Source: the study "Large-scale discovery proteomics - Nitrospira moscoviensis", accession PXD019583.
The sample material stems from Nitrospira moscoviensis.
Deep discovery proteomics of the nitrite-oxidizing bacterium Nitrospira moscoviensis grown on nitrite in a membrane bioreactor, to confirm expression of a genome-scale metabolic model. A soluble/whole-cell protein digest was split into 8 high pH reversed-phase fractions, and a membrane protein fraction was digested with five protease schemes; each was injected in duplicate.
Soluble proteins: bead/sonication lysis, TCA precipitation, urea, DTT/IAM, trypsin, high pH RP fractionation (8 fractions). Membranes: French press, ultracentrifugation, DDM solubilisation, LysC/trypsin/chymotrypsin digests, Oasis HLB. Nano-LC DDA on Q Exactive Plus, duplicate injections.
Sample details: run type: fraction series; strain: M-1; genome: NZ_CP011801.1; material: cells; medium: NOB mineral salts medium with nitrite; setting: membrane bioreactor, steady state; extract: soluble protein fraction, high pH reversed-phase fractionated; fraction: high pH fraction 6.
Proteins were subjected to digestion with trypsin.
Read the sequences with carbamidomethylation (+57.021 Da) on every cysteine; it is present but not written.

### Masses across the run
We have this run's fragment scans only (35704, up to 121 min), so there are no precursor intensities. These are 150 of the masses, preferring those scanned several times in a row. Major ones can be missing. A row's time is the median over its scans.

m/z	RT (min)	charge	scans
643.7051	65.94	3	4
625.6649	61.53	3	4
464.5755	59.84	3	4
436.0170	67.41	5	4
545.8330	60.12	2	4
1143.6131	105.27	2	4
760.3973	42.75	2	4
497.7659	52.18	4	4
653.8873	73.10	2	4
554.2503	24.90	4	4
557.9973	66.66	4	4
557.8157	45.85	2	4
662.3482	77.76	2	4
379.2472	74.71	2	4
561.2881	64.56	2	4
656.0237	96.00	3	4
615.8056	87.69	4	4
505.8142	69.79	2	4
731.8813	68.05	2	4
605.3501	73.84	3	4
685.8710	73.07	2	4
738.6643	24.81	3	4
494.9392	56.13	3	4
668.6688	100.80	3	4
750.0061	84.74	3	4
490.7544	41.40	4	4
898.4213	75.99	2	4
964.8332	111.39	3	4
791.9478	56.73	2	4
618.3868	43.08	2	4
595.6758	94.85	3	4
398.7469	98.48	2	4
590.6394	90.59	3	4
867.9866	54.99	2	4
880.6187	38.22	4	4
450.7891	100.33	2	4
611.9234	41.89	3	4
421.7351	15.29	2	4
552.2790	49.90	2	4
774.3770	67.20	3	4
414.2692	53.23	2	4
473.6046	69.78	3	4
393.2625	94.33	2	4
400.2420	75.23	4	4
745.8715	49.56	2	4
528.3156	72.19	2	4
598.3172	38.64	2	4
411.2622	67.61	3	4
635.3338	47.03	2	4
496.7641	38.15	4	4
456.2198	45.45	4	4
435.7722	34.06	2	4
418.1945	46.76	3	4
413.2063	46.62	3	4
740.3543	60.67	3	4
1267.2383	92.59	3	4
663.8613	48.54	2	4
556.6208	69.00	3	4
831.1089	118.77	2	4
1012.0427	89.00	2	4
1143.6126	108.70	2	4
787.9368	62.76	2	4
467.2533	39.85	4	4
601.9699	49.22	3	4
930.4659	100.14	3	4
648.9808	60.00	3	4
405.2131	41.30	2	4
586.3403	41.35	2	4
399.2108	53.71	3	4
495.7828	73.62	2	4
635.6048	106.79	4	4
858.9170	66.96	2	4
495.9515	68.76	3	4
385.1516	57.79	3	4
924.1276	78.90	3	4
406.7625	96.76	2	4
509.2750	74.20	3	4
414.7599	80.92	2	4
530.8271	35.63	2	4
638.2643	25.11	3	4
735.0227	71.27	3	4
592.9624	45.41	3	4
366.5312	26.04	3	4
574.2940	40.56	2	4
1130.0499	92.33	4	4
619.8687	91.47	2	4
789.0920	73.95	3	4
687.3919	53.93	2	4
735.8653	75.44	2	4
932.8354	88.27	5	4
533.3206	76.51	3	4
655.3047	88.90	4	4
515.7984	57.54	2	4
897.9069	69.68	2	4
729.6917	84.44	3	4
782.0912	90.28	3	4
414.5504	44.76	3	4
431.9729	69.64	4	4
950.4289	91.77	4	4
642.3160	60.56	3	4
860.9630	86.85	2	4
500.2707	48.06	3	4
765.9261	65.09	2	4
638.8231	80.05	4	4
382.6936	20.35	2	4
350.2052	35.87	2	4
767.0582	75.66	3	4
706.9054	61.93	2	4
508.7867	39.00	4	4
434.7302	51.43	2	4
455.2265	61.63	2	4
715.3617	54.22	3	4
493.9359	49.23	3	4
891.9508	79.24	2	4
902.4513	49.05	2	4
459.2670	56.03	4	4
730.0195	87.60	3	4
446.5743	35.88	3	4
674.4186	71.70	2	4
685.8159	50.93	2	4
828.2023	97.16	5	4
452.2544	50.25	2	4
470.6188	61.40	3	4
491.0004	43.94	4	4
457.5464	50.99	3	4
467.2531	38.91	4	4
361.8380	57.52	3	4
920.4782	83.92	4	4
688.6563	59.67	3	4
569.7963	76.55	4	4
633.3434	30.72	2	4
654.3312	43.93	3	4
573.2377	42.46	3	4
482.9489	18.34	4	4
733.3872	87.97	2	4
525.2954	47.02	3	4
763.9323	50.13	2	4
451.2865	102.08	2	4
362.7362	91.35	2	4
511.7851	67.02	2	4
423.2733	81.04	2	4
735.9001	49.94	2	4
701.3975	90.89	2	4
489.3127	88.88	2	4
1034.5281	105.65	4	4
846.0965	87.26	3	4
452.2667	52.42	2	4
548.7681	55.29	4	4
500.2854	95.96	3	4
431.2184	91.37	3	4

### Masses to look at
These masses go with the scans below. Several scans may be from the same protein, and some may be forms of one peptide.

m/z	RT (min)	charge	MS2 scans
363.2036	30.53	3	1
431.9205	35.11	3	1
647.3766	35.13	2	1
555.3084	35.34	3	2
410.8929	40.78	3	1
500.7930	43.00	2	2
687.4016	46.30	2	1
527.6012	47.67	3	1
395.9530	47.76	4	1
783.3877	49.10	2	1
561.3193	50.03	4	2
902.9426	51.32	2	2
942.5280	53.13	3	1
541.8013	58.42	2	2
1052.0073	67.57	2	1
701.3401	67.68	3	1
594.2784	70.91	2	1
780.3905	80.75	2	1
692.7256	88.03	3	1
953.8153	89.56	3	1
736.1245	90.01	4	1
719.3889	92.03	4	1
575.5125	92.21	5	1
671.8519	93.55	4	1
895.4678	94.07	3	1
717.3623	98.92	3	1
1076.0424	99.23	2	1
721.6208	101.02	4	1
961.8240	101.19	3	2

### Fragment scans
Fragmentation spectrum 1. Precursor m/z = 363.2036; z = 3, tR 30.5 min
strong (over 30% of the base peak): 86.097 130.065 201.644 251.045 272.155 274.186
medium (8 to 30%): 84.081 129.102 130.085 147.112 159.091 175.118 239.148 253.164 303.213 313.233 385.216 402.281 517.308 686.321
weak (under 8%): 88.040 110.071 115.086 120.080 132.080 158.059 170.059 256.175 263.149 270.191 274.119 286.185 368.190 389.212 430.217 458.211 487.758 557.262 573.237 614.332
Labelled peaks: -
Interpretation: not identified

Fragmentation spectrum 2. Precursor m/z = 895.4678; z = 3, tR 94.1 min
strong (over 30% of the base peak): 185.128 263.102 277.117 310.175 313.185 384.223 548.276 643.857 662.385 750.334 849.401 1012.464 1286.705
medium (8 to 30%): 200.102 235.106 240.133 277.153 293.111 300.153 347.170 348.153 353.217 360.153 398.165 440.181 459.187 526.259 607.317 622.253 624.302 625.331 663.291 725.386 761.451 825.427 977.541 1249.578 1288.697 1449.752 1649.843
Labelled peaks:
- y2, 310.175
- y6, 662.385
- y7, 761.451
- y12, 1286.705
- y12^2+, 643.857
- y13, 1449.752
- y13^2+, 725.386
- y15, 1649.843
- y15^2+, 825.427
- b2, 185.128
- b3, 313.185
- b4, 384.223
- internal QA, 200.102
- internal PAA, 240.133
- internal FE, 277.117
- internal YL, 277.153
- internal EY, 293.111
- internal VAE, 300.153
- internal QAF, 347.170
- internal AFE, 348.153
- internal PAAL, 353.217
- internal PGNE, 398.165
- internal FEY, 440.181
- internal PGNEK, 526.259
- internal PGNEKV, 625.331
Interpretation: AIQAFEYLVAEYPGNEKVPAALYK (probable, 90%)

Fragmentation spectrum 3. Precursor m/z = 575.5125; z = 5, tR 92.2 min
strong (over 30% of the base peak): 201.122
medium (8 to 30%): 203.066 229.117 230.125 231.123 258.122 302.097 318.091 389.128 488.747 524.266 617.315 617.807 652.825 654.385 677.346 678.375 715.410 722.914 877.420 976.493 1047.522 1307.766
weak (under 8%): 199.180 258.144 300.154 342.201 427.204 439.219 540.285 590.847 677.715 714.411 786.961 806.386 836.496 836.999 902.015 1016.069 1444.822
Labelled peaks:
- y11, 1307.766
- y11^2+, 654.385
- y12, 1444.822
- y12^2+, 722.914
- y13^2+, 786.961
- y14^2+, 836.496
- y15^2+, 902.015
- y17^2+, 1016.069
- y17^3+, 677.715
- y18^3+, 715.410
- b2, 229.117
- y2-18, 258.144
- a2, 201.122
- internal SD, 203.066
- internal DAL, 300.154
- internal DDA, 302.097
- internal SDD, 318.091
- internal LLD, 342.201
- internal SDDA, 389.128
- y14^2+ iso1, 836.999
Interpretation: DLSDDALLDLMVKHPDLIQRPIVEK (probable, 90%)

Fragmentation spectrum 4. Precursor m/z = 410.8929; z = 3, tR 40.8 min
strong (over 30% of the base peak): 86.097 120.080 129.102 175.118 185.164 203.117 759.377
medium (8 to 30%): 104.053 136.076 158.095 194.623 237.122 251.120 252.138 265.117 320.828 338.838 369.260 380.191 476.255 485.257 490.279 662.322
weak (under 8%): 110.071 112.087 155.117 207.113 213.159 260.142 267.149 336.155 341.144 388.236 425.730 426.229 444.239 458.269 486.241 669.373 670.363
Labelled peaks:
- y1, 175.118
- y4, 490.279
- y6, 662.322
- y7, 759.377
- y7^2+, 380.191
- y8^2+, 444.239
- b2, 213.159
- a2, 185.164
- internal PGDA, 341.144
- imm. L/I, 86.097
- imm. M, 104.053
- imm. R-17, 112.087
Interpretation: LVMKPGDALMR (secure, 99%)

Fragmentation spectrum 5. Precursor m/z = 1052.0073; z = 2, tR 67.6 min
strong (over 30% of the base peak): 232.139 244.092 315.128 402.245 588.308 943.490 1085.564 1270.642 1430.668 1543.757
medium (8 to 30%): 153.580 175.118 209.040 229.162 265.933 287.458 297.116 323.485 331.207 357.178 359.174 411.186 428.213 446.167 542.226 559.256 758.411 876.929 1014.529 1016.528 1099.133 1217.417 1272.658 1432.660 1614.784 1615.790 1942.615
Labelled peaks:
- y1, 175.118
- y2, 232.139
- y3, 331.207
- y4, 402.245
- y6, 588.308
- y8, 758.411
- y10, 943.490
- y11, 1014.529
- y12, 1085.564
- y15, 1270.642
- y16, 1430.668
- y17, 1543.757
- y18, 1614.784
- b3, 359.174
- b5, 559.256
- b5-17, 542.226
- internal NE, 244.092
- internal NEA-18, 297.116
- internal NEA, 315.128
- internal LNEA, 428.213
- y18 iso1, 1615.790
Interpretation: MLNEAICGGAAAGQGLGEAVGR with an M+1 precursor (secure, 99%)

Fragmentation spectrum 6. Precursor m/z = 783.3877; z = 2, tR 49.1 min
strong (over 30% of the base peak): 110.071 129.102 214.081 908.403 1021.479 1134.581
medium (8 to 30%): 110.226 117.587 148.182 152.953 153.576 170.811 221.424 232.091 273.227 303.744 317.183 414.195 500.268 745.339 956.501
Labelled peaks:
- y6, 745.339
- y7, 908.403
- y8, 1021.479
- y9, 1134.581
- b3, 232.091
- b3-18, 214.081
- b5-18, 414.195
- imm. H, 110.071
Interpretation: SSGLSILYTSHNMR (probable, 90%)

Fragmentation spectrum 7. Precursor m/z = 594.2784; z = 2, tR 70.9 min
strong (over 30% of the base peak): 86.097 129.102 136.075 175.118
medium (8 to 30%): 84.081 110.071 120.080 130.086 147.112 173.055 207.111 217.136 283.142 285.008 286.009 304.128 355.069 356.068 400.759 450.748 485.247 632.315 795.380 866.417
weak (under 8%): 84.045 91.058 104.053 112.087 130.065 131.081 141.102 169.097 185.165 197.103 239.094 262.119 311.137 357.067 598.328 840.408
Labelled peaks:
- y1, 175.118
- y3, 485.247
- y4, 632.315
- y5, 795.380
- y6, 866.417
- b3-18, 304.128
- a2, 131.081
- imm. R-17, 112.087
- imm. F, 120.080
- imm. Y, 136.075
Interpretation: GTYAYFYFR (secure, 99%)

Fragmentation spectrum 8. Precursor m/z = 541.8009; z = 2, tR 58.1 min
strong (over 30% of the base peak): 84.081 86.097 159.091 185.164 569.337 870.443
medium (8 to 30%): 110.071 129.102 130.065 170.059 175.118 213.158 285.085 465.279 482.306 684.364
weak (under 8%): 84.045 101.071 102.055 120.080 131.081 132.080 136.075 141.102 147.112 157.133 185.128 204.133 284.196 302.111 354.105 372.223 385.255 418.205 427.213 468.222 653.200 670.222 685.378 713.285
Labelled peaks:
- y1, 175.118
- y3, 385.255
- y4, 482.306
- y5, 569.337
- y6, 684.364
- y7, 870.443
- b2, 213.158
- y4-17, 465.279
- y7-17^2+, 427.213
- a2, 185.164
- internal WD, 302.111
- imm. L/I, 86.097
- imm. W, 159.091
Interpretation: VIWDSPPLR (secure, 99%)

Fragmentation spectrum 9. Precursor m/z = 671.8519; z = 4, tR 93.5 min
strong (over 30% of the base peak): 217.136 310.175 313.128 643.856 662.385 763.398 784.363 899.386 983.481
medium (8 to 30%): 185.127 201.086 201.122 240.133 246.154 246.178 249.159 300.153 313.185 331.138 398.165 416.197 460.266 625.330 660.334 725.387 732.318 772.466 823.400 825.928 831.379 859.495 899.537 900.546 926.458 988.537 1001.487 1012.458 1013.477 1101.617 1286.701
Same neutral mass as scan 2, in a different charge state. Shared peaks include scan 2's b2, b3, y2, y6, y12, y12^2+ and y13^2+.
Labelled peaks:
- y2, 310.175
- y6, 662.385
- y12, 1286.701
- y12^2+, 643.856
- y13^2+, 725.387
- b2, 185.127
- b3, 313.185
- b6, 660.334
- b7, 823.400
- internal PAA, 240.133
- internal VAE, 300.153
- internal PGNE, 398.165
- internal PGNEKV, 625.330
Interpretation: AIQAFEYLVAEYPGNEKVPAALYK (probable, 90%)

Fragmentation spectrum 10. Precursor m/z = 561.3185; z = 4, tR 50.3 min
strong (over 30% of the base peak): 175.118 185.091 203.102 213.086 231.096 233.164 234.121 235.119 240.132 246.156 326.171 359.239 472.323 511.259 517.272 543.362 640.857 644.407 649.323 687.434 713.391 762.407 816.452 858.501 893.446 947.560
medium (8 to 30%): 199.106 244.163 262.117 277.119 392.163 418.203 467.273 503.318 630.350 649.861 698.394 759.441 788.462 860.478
Labelled peaks:
- y1, 175.118
- y2, 246.156
- y3, 359.239
- y4, 472.323
- y5, 543.362
- y6, 644.407
- y7, 759.441
- y8, 816.452
- b2, 235.119
- b7, 860.478
- b11^2+, 649.861
- b11-18^2+, 640.857
- internal PDL, 326.171
Interpretation: HPDLIQRPIVEKGDTAILAR (secure, 99%)

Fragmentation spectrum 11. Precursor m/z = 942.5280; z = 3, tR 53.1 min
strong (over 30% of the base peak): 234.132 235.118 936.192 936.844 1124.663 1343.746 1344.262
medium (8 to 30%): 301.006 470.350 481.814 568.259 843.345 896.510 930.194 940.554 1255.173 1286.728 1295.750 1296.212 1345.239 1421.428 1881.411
Labelled peaks:
- y9, 940.554
- y11, 1124.663
- y25^2+, 1343.746
- b2, 235.118
- y24-17^2+, 1286.728
- prec-17^3+, 936.192
Interpretation: HPDLIQRPIVEKGDTAILARPADAVK with an M+2 precursor (uncertain, 50%) / HPDLIQ(deam)RPIVEKGDTAILARPADAVK with an M+1 precursor (outside chance, 10%) / none of these (uncertain, 40%)
Either deamidation, or the instrument picked a heavier isotope.

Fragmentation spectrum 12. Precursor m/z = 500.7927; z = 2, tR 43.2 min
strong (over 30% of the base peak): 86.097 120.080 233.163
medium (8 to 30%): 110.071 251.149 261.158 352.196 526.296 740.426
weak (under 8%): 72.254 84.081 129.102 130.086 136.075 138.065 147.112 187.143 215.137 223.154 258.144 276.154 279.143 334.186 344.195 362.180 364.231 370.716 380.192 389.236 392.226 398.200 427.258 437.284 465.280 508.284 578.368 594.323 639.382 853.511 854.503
Labelled peaks:
- y1, 147.112
- y2, 276.154
- y3, 389.236
- y4, 526.296
- y5, 639.382
- y6, 740.426
- y6^2+, 370.716
- y7, 853.511
- y7^2+, 427.258
- b2, 261.158
- y1-18, 129.102
- y1-17, 130.086
- y2-18, 258.144
- y4-18, 508.284
- b3-18, 344.195
- a2, 233.163
- internal LT-28, 187.143
- internal LT, 215.137
- internal IH-28, 223.154
- internal IH, 251.149
- internal TIH-18, 334.186
- internal TIH, 352.196
- internal HLE-18, 362.180
- internal IHL, 364.231
- internal HLE, 380.192
- internal LTIH, 465.280
- imm. K-17, 84.081
- imm. L/I, 86.097
- imm. H, 110.071
- imm. F, 120.080
Interpretation: FLTIHLEK (secure, 99%)

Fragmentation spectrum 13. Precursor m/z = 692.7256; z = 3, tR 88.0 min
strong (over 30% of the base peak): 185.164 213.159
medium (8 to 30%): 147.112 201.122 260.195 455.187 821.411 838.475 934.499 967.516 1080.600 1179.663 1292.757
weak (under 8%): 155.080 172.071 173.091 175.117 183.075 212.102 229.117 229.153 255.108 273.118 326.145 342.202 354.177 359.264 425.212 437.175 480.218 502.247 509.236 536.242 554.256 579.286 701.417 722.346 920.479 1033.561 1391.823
Labelled peaks:
- y1, 147.112
- y2, 260.195
- y3, 359.264
- y6, 701.417
- y7, 838.475
- y8, 967.516
- y9, 1080.600
- y10, 1179.663
- y11, 1292.757
- y12, 1391.823
- b2, 213.159
- b3, 342.202
- a2, 185.164
- internal GN, 172.071
- internal TV, 201.122
- internal VE, 229.117
- internal GNT-18, 255.108
- internal GNT, 273.118
- internal HNLD, 480.218
Interpretation: LVEAGNTVLVIEHNLDVIK (secure, 99%)

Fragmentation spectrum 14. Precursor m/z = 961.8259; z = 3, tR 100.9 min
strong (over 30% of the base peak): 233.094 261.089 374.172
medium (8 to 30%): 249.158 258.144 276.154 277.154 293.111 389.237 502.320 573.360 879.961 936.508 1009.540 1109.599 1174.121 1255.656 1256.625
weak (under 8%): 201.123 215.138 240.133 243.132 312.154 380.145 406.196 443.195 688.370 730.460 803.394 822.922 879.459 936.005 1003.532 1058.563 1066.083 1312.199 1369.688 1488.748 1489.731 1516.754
Labelled peaks:
- y2, 276.154
- y3, 389.237
- y4, 502.320
- y5, 573.360
- y9, 1003.532
- y14, 1488.748
- y15^2+, 822.922
- y16^2+, 879.459
- y17^2+, 936.005
- y18^2+, 1009.540
- y19^2+, 1066.083
- y20^2+, 1109.599
- y21^2+, 1174.121
- y22^2+, 1255.656
- y23^2+, 1312.199
- b2, 261.089
- b3, 374.172
- y2-18, 258.144
- a2, 233.094
- internal SL, 201.123
- internal EL-28, 215.138
- internal EL, 243.132
- internal LY-28, 249.158
- internal LY, 277.154
- internal YE, 293.111
- internal YES, 380.145
- internal ELY, 406.196
- y16^2+ iso1, 879.961
- y17^2+ iso1, 936.508
Interpretation: MELYESLFIIRPSVSDEETAALIEK (secure, 99%)

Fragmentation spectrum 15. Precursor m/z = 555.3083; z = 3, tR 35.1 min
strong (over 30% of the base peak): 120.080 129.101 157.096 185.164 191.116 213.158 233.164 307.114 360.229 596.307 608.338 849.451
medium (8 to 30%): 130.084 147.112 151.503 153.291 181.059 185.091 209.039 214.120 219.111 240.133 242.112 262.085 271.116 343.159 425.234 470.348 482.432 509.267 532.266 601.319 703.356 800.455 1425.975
Labelled peaks:
- y1, 147.112
- y7, 849.451
- y7^2+, 425.234
- y11^2+, 596.307
- b2, 213.158
- b3, 360.229
- y1-18, 129.101
- y1-17, 130.084
- a2, 185.164
- internal PS-28, 157.096
- internal PS, 185.091
- internal PSG, 242.112
- internal PSGT, 343.159
- imm. F, 120.080
Interpretation: VLFIPSGTPPHKQDK (probable, 90%)

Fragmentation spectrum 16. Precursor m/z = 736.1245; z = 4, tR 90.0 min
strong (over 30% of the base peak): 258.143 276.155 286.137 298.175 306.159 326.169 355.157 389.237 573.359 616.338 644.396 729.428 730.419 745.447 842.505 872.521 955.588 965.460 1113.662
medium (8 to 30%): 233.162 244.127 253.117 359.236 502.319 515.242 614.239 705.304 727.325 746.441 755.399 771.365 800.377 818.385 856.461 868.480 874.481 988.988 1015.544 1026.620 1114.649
Relative to scan 14, this peptide measures about 58.01 Da heavier. The peaks in common include scan 14's y2, y3, y4 and y5.
Labelled peaks:
- y2, 276.155
- y3, 389.237
- y4, 502.319
- y5, 573.359
- y6, 644.396
- y7, 745.447
- y8, 874.481
- y2-18, 258.143
- y8-18, 856.461
- internal TAA, 244.127
Interpretation: (ac)-M(ox)ELYESLFIIRPSVSDEETAALIEK (probable, 90%)

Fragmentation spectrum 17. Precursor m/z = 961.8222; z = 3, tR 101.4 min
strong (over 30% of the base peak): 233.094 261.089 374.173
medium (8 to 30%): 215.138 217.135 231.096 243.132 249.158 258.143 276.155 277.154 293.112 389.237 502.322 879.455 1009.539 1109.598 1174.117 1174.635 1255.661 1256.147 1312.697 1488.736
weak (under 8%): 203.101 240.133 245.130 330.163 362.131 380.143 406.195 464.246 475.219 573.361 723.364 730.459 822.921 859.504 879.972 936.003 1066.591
The same precursor as scan 14. Shared peaks include that scan's y5, y14, y15^2+, y16^2+, y17^2+, y18^2+, y20^2+ and y21^2+.
Labelled peaks:
- y2, 276.155
- y3, 389.237
- y4, 502.322
- y5, 573.361
- y14, 1488.736
- y15^2+, 822.921
- y16^2+, 879.455
- y17^2+, 936.003
- y18^2+, 1009.539
- y20^2+, 1109.598
- y21^2+, 1174.117
- b2, 261.089
- b3, 374.173
- y2-18, 258.143
- a2, 233.094
- internal ET-28, 203.101
- internal EL-28, 215.138
- internal ET, 231.096
- internal EL, 243.132
- internal LY-28, 249.158
- internal LY, 277.154
- internal YE, 293.112
- internal ESL, 330.163
- internal YES-18, 362.131
- internal YES, 380.143
- internal ELY, 406.195
Interpretation: MELYESLFIIRPSVSDEETAALIEK (secure, 99%)

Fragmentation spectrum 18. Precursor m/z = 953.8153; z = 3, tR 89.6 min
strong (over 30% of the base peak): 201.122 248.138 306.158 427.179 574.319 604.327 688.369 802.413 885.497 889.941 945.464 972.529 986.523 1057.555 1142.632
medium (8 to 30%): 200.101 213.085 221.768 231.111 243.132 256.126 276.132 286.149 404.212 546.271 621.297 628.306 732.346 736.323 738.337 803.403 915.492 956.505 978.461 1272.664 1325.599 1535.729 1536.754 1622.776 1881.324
Labelled peaks:
- y3, 404.212
- y5, 604.327
- y8, 885.497
- y9, 972.529
- y11, 1142.632
- b2, 276.132
- b13^2+, 738.337
- b5-18, 628.306
- a2, 248.138
- internal SPA, 256.126
- internal PDVD, 427.179
Interpretation: QFLEQMGKPDVDSIEGLSPAISIEQK (probable, 90%)

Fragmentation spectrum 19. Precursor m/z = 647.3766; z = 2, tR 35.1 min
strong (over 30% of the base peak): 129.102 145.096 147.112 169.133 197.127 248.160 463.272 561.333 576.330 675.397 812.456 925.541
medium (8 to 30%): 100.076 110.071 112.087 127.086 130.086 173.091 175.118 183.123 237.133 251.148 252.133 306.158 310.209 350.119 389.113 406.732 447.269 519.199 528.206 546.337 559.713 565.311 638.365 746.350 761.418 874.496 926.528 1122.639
Labelled peaks:
- y1, 147.112
- y2, 248.160
- y5, 576.330
- y6, 675.397
- y7, 812.456
- y7^2+, 406.732
- y8, 925.541
- y8^2+, 463.272
- y10^2+, 561.333
- b2, 173.091
- y1-18, 129.102
- y1-17, 130.086
- b3-18, 252.133
- b11-18^2+, 565.311
- a2, 145.096
- prec-18^2+, 638.365
- internal PV-28, 169.133
- internal PV, 197.127
- internal HV, 237.133
- internal LH, 251.148
- internal PVL, 310.209
- internal PVLH, 447.269
- internal PVLHV, 546.337
- imm. H, 110.071
Interpretation: ATPVLHVSQLTK (secure, 99%)

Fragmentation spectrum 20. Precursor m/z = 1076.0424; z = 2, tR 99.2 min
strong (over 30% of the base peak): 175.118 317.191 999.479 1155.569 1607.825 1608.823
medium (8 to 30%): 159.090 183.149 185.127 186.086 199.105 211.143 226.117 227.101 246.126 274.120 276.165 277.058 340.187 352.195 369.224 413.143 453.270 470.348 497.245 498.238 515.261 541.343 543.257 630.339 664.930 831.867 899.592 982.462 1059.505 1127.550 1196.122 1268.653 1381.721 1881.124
Labelled peaks:
- y1, 175.118
- y3, 317.191
- y10, 999.479
- y12, 1155.569
- y13, 1268.653
- y16, 1607.825
- b5, 543.257
- y10-17, 982.462
- a5, 515.261
- internal LP-28, 183.149
- internal PE-28, 199.105
- internal LP, 211.143
- internal PE, 227.101
- internal LPE, 340.187
- internal LPEL, 453.270
- imm. W, 159.090
- y16 iso1, 1608.823
Interpretation: WGEGLPELLGVPAEQAADAAR with an M+1 precursor (probable, 90%)

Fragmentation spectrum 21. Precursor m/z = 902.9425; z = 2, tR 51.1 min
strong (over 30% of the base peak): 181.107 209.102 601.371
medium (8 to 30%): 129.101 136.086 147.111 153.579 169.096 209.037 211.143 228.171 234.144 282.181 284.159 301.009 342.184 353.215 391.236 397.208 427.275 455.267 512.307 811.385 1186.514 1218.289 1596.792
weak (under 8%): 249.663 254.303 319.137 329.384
Labelled peaks: -
Interpretation: no confident match

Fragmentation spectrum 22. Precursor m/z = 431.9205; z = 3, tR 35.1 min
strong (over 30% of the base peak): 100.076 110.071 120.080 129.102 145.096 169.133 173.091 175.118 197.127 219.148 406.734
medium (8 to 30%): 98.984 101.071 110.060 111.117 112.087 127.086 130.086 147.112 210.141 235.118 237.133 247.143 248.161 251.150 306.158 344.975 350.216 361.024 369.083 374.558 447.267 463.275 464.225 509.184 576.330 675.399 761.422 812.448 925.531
The same neutral mass as scan 19, at another charge and at about the same time. Shared peaks include that scan's y1, y2, y5, y6, y7, y7^2+, y8 and y8^2+.
Labelled peaks:
- y1, 147.112
- y2, 248.161
- y5, 576.330
- y6, 675.399
- y7, 812.448
- y7^2+, 406.734
- y8, 925.531
- y8^2+, 463.275
- y10^3+, 374.558
- b2, 173.091
- y1-18, 129.102
- y1-17, 130.086
- a2, 145.096
- internal VLH, 350.216
- internal PVLH, 447.267
- imm. Q, 101.071
- imm. H, 110.071
Interpretation: ATPVLHVSQLTK (secure, 99%)

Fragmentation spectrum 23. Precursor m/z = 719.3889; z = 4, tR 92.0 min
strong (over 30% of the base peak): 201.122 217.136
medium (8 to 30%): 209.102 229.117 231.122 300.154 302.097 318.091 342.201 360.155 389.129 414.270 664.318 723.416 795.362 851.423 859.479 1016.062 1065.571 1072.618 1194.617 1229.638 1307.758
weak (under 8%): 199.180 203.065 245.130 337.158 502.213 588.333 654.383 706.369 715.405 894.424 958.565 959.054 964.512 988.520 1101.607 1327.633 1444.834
Labelled peaks:
- y11, 1307.758
- y11^2+, 654.383
- y12, 1444.834
- y16^2+, 958.565
- y17^2+, 1016.062
- y18^2+, 1072.618
- y18^3+, 715.405
- b2, 229.117
- b13-18^2+, 706.369
- a2, 201.122
- internal SD, 203.065
- internal LM-28, 217.136
- internal LM, 245.130
- internal DAL, 300.154
- internal DDA, 302.097
- internal SDD, 318.091
- internal LLD, 342.201
- internal DLM, 360.155
- internal SDDA, 389.129
Interpretation: DLSDDALLDLMVKHPDLIQRPIVEK with an M+1 precursor (probable, 90%)

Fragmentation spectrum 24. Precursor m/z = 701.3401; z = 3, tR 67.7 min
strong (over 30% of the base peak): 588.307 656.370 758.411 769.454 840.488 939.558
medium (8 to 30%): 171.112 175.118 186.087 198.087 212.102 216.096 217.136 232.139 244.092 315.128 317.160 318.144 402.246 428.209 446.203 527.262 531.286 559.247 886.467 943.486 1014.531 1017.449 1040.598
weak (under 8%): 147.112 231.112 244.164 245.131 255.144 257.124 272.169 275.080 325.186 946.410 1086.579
Labelled peaks:
- y1, 175.118
- y2, 232.139
- y4, 402.246
- y5, 531.286
- y6, 588.307
- y8, 758.411
- y9, 886.467
- y10, 943.486
- y11, 1014.531
- b2, 245.131
- b5, 559.247
- b9, 946.410
- b10, 1017.449
- a2, 217.136
- internal GGA, 186.087
- internal AGQ, 257.124
- internal CGG, 275.080
- internal NEA, 315.128
Interpretation: MLNEAICGGAAAGQGLGEAVGR (secure, 99%)
Likely interfering peptide: AGSFTVALPSVTPR, 2+, precursor 701.89. Ions: b3 216.096, y2 272.169, y6 656.370, y7 769.454, y8 840.488, y9 939.558

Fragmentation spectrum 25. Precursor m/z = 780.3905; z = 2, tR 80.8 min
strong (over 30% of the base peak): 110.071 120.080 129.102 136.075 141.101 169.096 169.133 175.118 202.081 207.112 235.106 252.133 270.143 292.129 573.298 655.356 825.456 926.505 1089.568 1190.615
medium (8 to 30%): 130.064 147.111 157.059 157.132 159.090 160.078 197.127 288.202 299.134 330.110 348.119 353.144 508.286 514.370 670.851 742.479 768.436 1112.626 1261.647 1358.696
Labelled peaks:
- y1, 175.118
- y2, 288.202
- y4, 508.286
- y5, 655.356
- y6, 768.436
- y7, 825.456
- y8, 926.505
- y9, 1089.568
- y10, 1190.615
- y11, 1261.647
- y12, 1358.696
- b2, 202.081
- b3, 299.134
- y12-18^2+, 670.851
- b4-17, 353.144
- internal PA-28, 141.101
- internal PA, 169.096
- internal PAT-18, 252.133
- internal PAT, 270.143
- imm. F, 120.080
- imm. Y, 136.075
Interpretation: SNPATYTGLFGYIR (secure, 99%)

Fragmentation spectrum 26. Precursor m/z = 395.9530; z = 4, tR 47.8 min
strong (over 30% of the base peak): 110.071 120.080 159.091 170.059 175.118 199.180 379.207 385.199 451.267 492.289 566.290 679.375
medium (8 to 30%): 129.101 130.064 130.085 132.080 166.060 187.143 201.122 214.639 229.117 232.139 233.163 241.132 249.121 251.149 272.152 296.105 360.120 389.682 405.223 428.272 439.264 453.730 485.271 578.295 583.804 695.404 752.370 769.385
Labelled peaks:
- y1, 175.118
- y3, 428.272
- y3^2+, 214.639
- y4^2+, 272.152
- y6, 769.385
- y6^2+, 385.199
- y7^2+, 453.730
- y9^2+, 583.804
- y6-17, 752.370
- imm. H, 110.071
- imm. F, 120.080
- imm. W, 159.091
Interpretation: WVEFIHPEDRPR (secure, 99%)
Likely interfering peptide: LKAGDPLIFGR, 3+, precursor 396.23. Ions: y2 232.139, y3 379.207, b5 485.271, y4 492.289, b7 695.404

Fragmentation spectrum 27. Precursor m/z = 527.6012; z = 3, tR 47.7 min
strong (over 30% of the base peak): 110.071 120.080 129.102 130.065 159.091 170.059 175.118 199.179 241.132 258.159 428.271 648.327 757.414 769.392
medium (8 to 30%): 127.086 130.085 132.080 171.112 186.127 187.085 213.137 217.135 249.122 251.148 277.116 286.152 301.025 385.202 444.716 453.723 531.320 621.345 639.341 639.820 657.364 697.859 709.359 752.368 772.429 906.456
The same neutral mass as scan 26, in a different charge state and at about the same time. Recurring here: scan 26's y1, y3, y6, y6^2+ and y7^2+.
Labelled peaks:
- y1, 175.118
- y3, 428.271
- y6, 769.392
- y6^2+, 385.202
- y7, 906.456
- y7^2+, 453.723
- y10^2+, 648.327
- y11^2+, 697.859
- b2, 286.152
- y6-17, 752.368
- y10-17^2+, 639.820
- a2, 258.159
- internal EF-28, 249.122
- internal IH, 251.148
- internal EF, 277.116
- imm. H, 110.071
- imm. F, 120.080
- imm. W, 159.091
Interpretation: WVEFIHPEDRPR (secure, 99%)

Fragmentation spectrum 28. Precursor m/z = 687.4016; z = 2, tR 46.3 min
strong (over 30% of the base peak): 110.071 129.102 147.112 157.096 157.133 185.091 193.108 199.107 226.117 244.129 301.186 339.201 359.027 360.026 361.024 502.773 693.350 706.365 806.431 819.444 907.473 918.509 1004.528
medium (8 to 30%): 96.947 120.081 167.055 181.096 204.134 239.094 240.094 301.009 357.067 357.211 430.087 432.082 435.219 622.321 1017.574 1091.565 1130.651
Labelled peaks:
- y1, 147.112
- y2, 204.134
- y5, 435.219
- y8, 706.365
- y9, 819.444
- y10, 918.509
- y11, 1017.574
- y12, 1130.651
- b2, 244.129
- b3, 357.211
- y1-18, 129.102
- b2-18, 226.117
- b3-18, 339.201
Interpretation: DKLVVITGLSGSGK (secure, 99%)

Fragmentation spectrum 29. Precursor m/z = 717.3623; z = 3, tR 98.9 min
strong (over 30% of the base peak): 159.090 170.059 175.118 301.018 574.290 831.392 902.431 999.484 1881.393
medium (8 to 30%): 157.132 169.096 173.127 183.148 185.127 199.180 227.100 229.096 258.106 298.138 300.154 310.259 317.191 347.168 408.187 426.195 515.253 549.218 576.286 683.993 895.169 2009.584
Labelled peaks:
- y1, 175.118
- y3, 317.191
- y6, 574.290
- y8, 831.392
- y9, 902.431
- y10, 999.484
- internal AAD, 258.106
- internal PAE, 298.138
- internal EGL, 300.154
- internal PAEQ, 426.195
- imm. W, 159.090
Interpretation: WGEGLPELLGVPAEQAADAAR (probable, 90%)

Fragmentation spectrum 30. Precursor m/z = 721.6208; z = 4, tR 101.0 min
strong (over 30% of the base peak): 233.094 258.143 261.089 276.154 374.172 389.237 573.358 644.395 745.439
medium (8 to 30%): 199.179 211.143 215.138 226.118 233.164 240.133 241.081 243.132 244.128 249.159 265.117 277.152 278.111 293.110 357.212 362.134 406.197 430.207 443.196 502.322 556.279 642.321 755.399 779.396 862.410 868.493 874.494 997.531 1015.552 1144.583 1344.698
The same neutral mass as scan 14, at another charge and at about the same time. Shared peaks include scan 14's b2, b3, y2, y3, y4 and y5.
Labelled peaks:
- y2, 276.154
- y3, 389.237
- y4, 502.322
- y5, 573.358
- y6, 644.395
- y7, 745.439
- b2, 261.089
- b3, 374.172
- y2-18, 258.143
- a2, 233.094
- internal EL-28, 215.138
- internal TAA-18, 226.118
- internal EL, 243.132
- internal TAA, 244.128
- internal LY-28, 249.159
- internal YE-28, 265.117
- internal LY, 277.152
- internal YE, 293.110
- internal TAAL, 357.212
- internal ELY, 406.197
Interpretation: MELYESLFIIRPSVSDEETAALIEK (probable, 90%)

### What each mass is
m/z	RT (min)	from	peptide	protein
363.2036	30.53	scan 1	unassigned	-
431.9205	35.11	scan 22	ATPVLHVSQLTK	ABC-type transport system, ATP-binding component (A0A0K2GGH9)
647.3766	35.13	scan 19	ATPVLHVSQLTK	ABC-type transport system, ATP-binding component (A0A0K2GGH9)
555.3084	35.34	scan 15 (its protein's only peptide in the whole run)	VLFIPSGTPPHKQDK	nadD (rests on one peptide)
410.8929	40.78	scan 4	LVMKPGDALMR	uvrA
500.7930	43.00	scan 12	FLTIHLEK	rpsF
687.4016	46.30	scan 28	DKLVVITGLSGSGK	uvrA
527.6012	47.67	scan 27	WVEFIHPEDRPR	histidine kinase (A0A0K2GFN3)
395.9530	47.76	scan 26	WVEFIHPEDRPR	histidine kinase (A0A0K2GFN3)
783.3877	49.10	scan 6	SSGLSILYTSHNMR	ABC-type transport system, ATP-binding component (A0A0K2GGH9)
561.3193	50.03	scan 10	HPDLIQRPIVEKGDTAILAR	arsC
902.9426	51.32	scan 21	unassigned	-
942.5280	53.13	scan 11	HPDLIQRPIVEKGDTAILARPADAVK with an M+2 precursor (uncertain)	arsC, if the peptide is right
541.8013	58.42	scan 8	VIWDSPPLR	Uncharacterized protein (A0A0K2GCT6)
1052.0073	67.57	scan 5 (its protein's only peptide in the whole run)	MLNEAICGGAAAGQGLGEAVGR with an M+1 precursor	Uncharacterized protein (A0A0K2GJG6) (rests on one peptide)
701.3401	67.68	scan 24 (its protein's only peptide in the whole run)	MLNEAICGGAAAGQGLGEAVGR	Uncharacterized protein (A0A0K2GJG6) (rests on one peptide)
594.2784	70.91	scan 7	GTYAYFYFR	rpsF
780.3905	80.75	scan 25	SNPATYTGLFGYIR	uvrA
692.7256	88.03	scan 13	LVEAGNTVLVIEHNLDVIK	uvrA
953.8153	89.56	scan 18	QFLEQMGKPDVDSIEGLSPAISIEQK	uvrA
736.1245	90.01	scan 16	(ac)-M(ox)ELYESLFIIRPSVSDEETAALIEK	rpsF
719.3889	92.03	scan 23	DLSDDALLDLMVKHPDLIQRPIVEK with an M+1 precursor	arsC
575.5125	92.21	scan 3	DLSDDALLDLMVKHPDLIQRPIVEK	arsC
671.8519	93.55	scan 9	AIQAFEYLVAEYPGNEKVPAALYK	Putative Tol-Pal system protein YbgF (A0A0K2GGJ8)
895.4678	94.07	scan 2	AIQAFEYLVAEYPGNEKVPAALYK	Putative Tol-Pal system protein YbgF (A0A0K2GGJ8)
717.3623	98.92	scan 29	WGEGLPELLGVPAEQAADAAR	histidine kinase (A0A0K2GFN3)
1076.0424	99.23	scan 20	WGEGLPELLGVPAEQAADAAR with an M+1 precursor	histidine kinase (A0A0K2GFN3)
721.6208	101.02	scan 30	MELYESLFIIRPSVSDEETAALIEK	rpsF
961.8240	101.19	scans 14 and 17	MELYESLFIIRPSVSDEETAALIEK	rpsF

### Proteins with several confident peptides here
- Scans 3, 10 and 23: 2 peptides of Arsenate reductase (arsC, A0A0K2GC24). These scans cover residues 75-107 of its 116 residues. Scan 11 may belong here too.
- Scans 4, 13, 18, 25 and 28: 5 peptides of UvrABC system protein A (uvrA, A0A0K2G7P1). These scans cover residues 25-38, 64-89, 208-218, 593-606 and 772-790 of its 836 residues.
- Scans 6, 19 and 22: 2 peptides of ABC-type transport system, ATP-binding component (NITMOv2_3673, A0A0K2GGH9). These scans cover residues 2-13 and 183-196 of its 243 residues.
- Scans 7, 12, 14, 16, 17 and 30: 3 peptides of Small ribosomal subunit protein bS6 (rpsF, A0A0K2G8Z5). These scans cover residues 1-25, 58-66 and 88-95 of its 115 residues.
- Scans 20, 26, 27 and 29: 2 peptides of histidine kinase (NITMOv2_3271, A0A0K2GFN3). These scans cover residues 822-842 and 844-855 of its 1622 residues.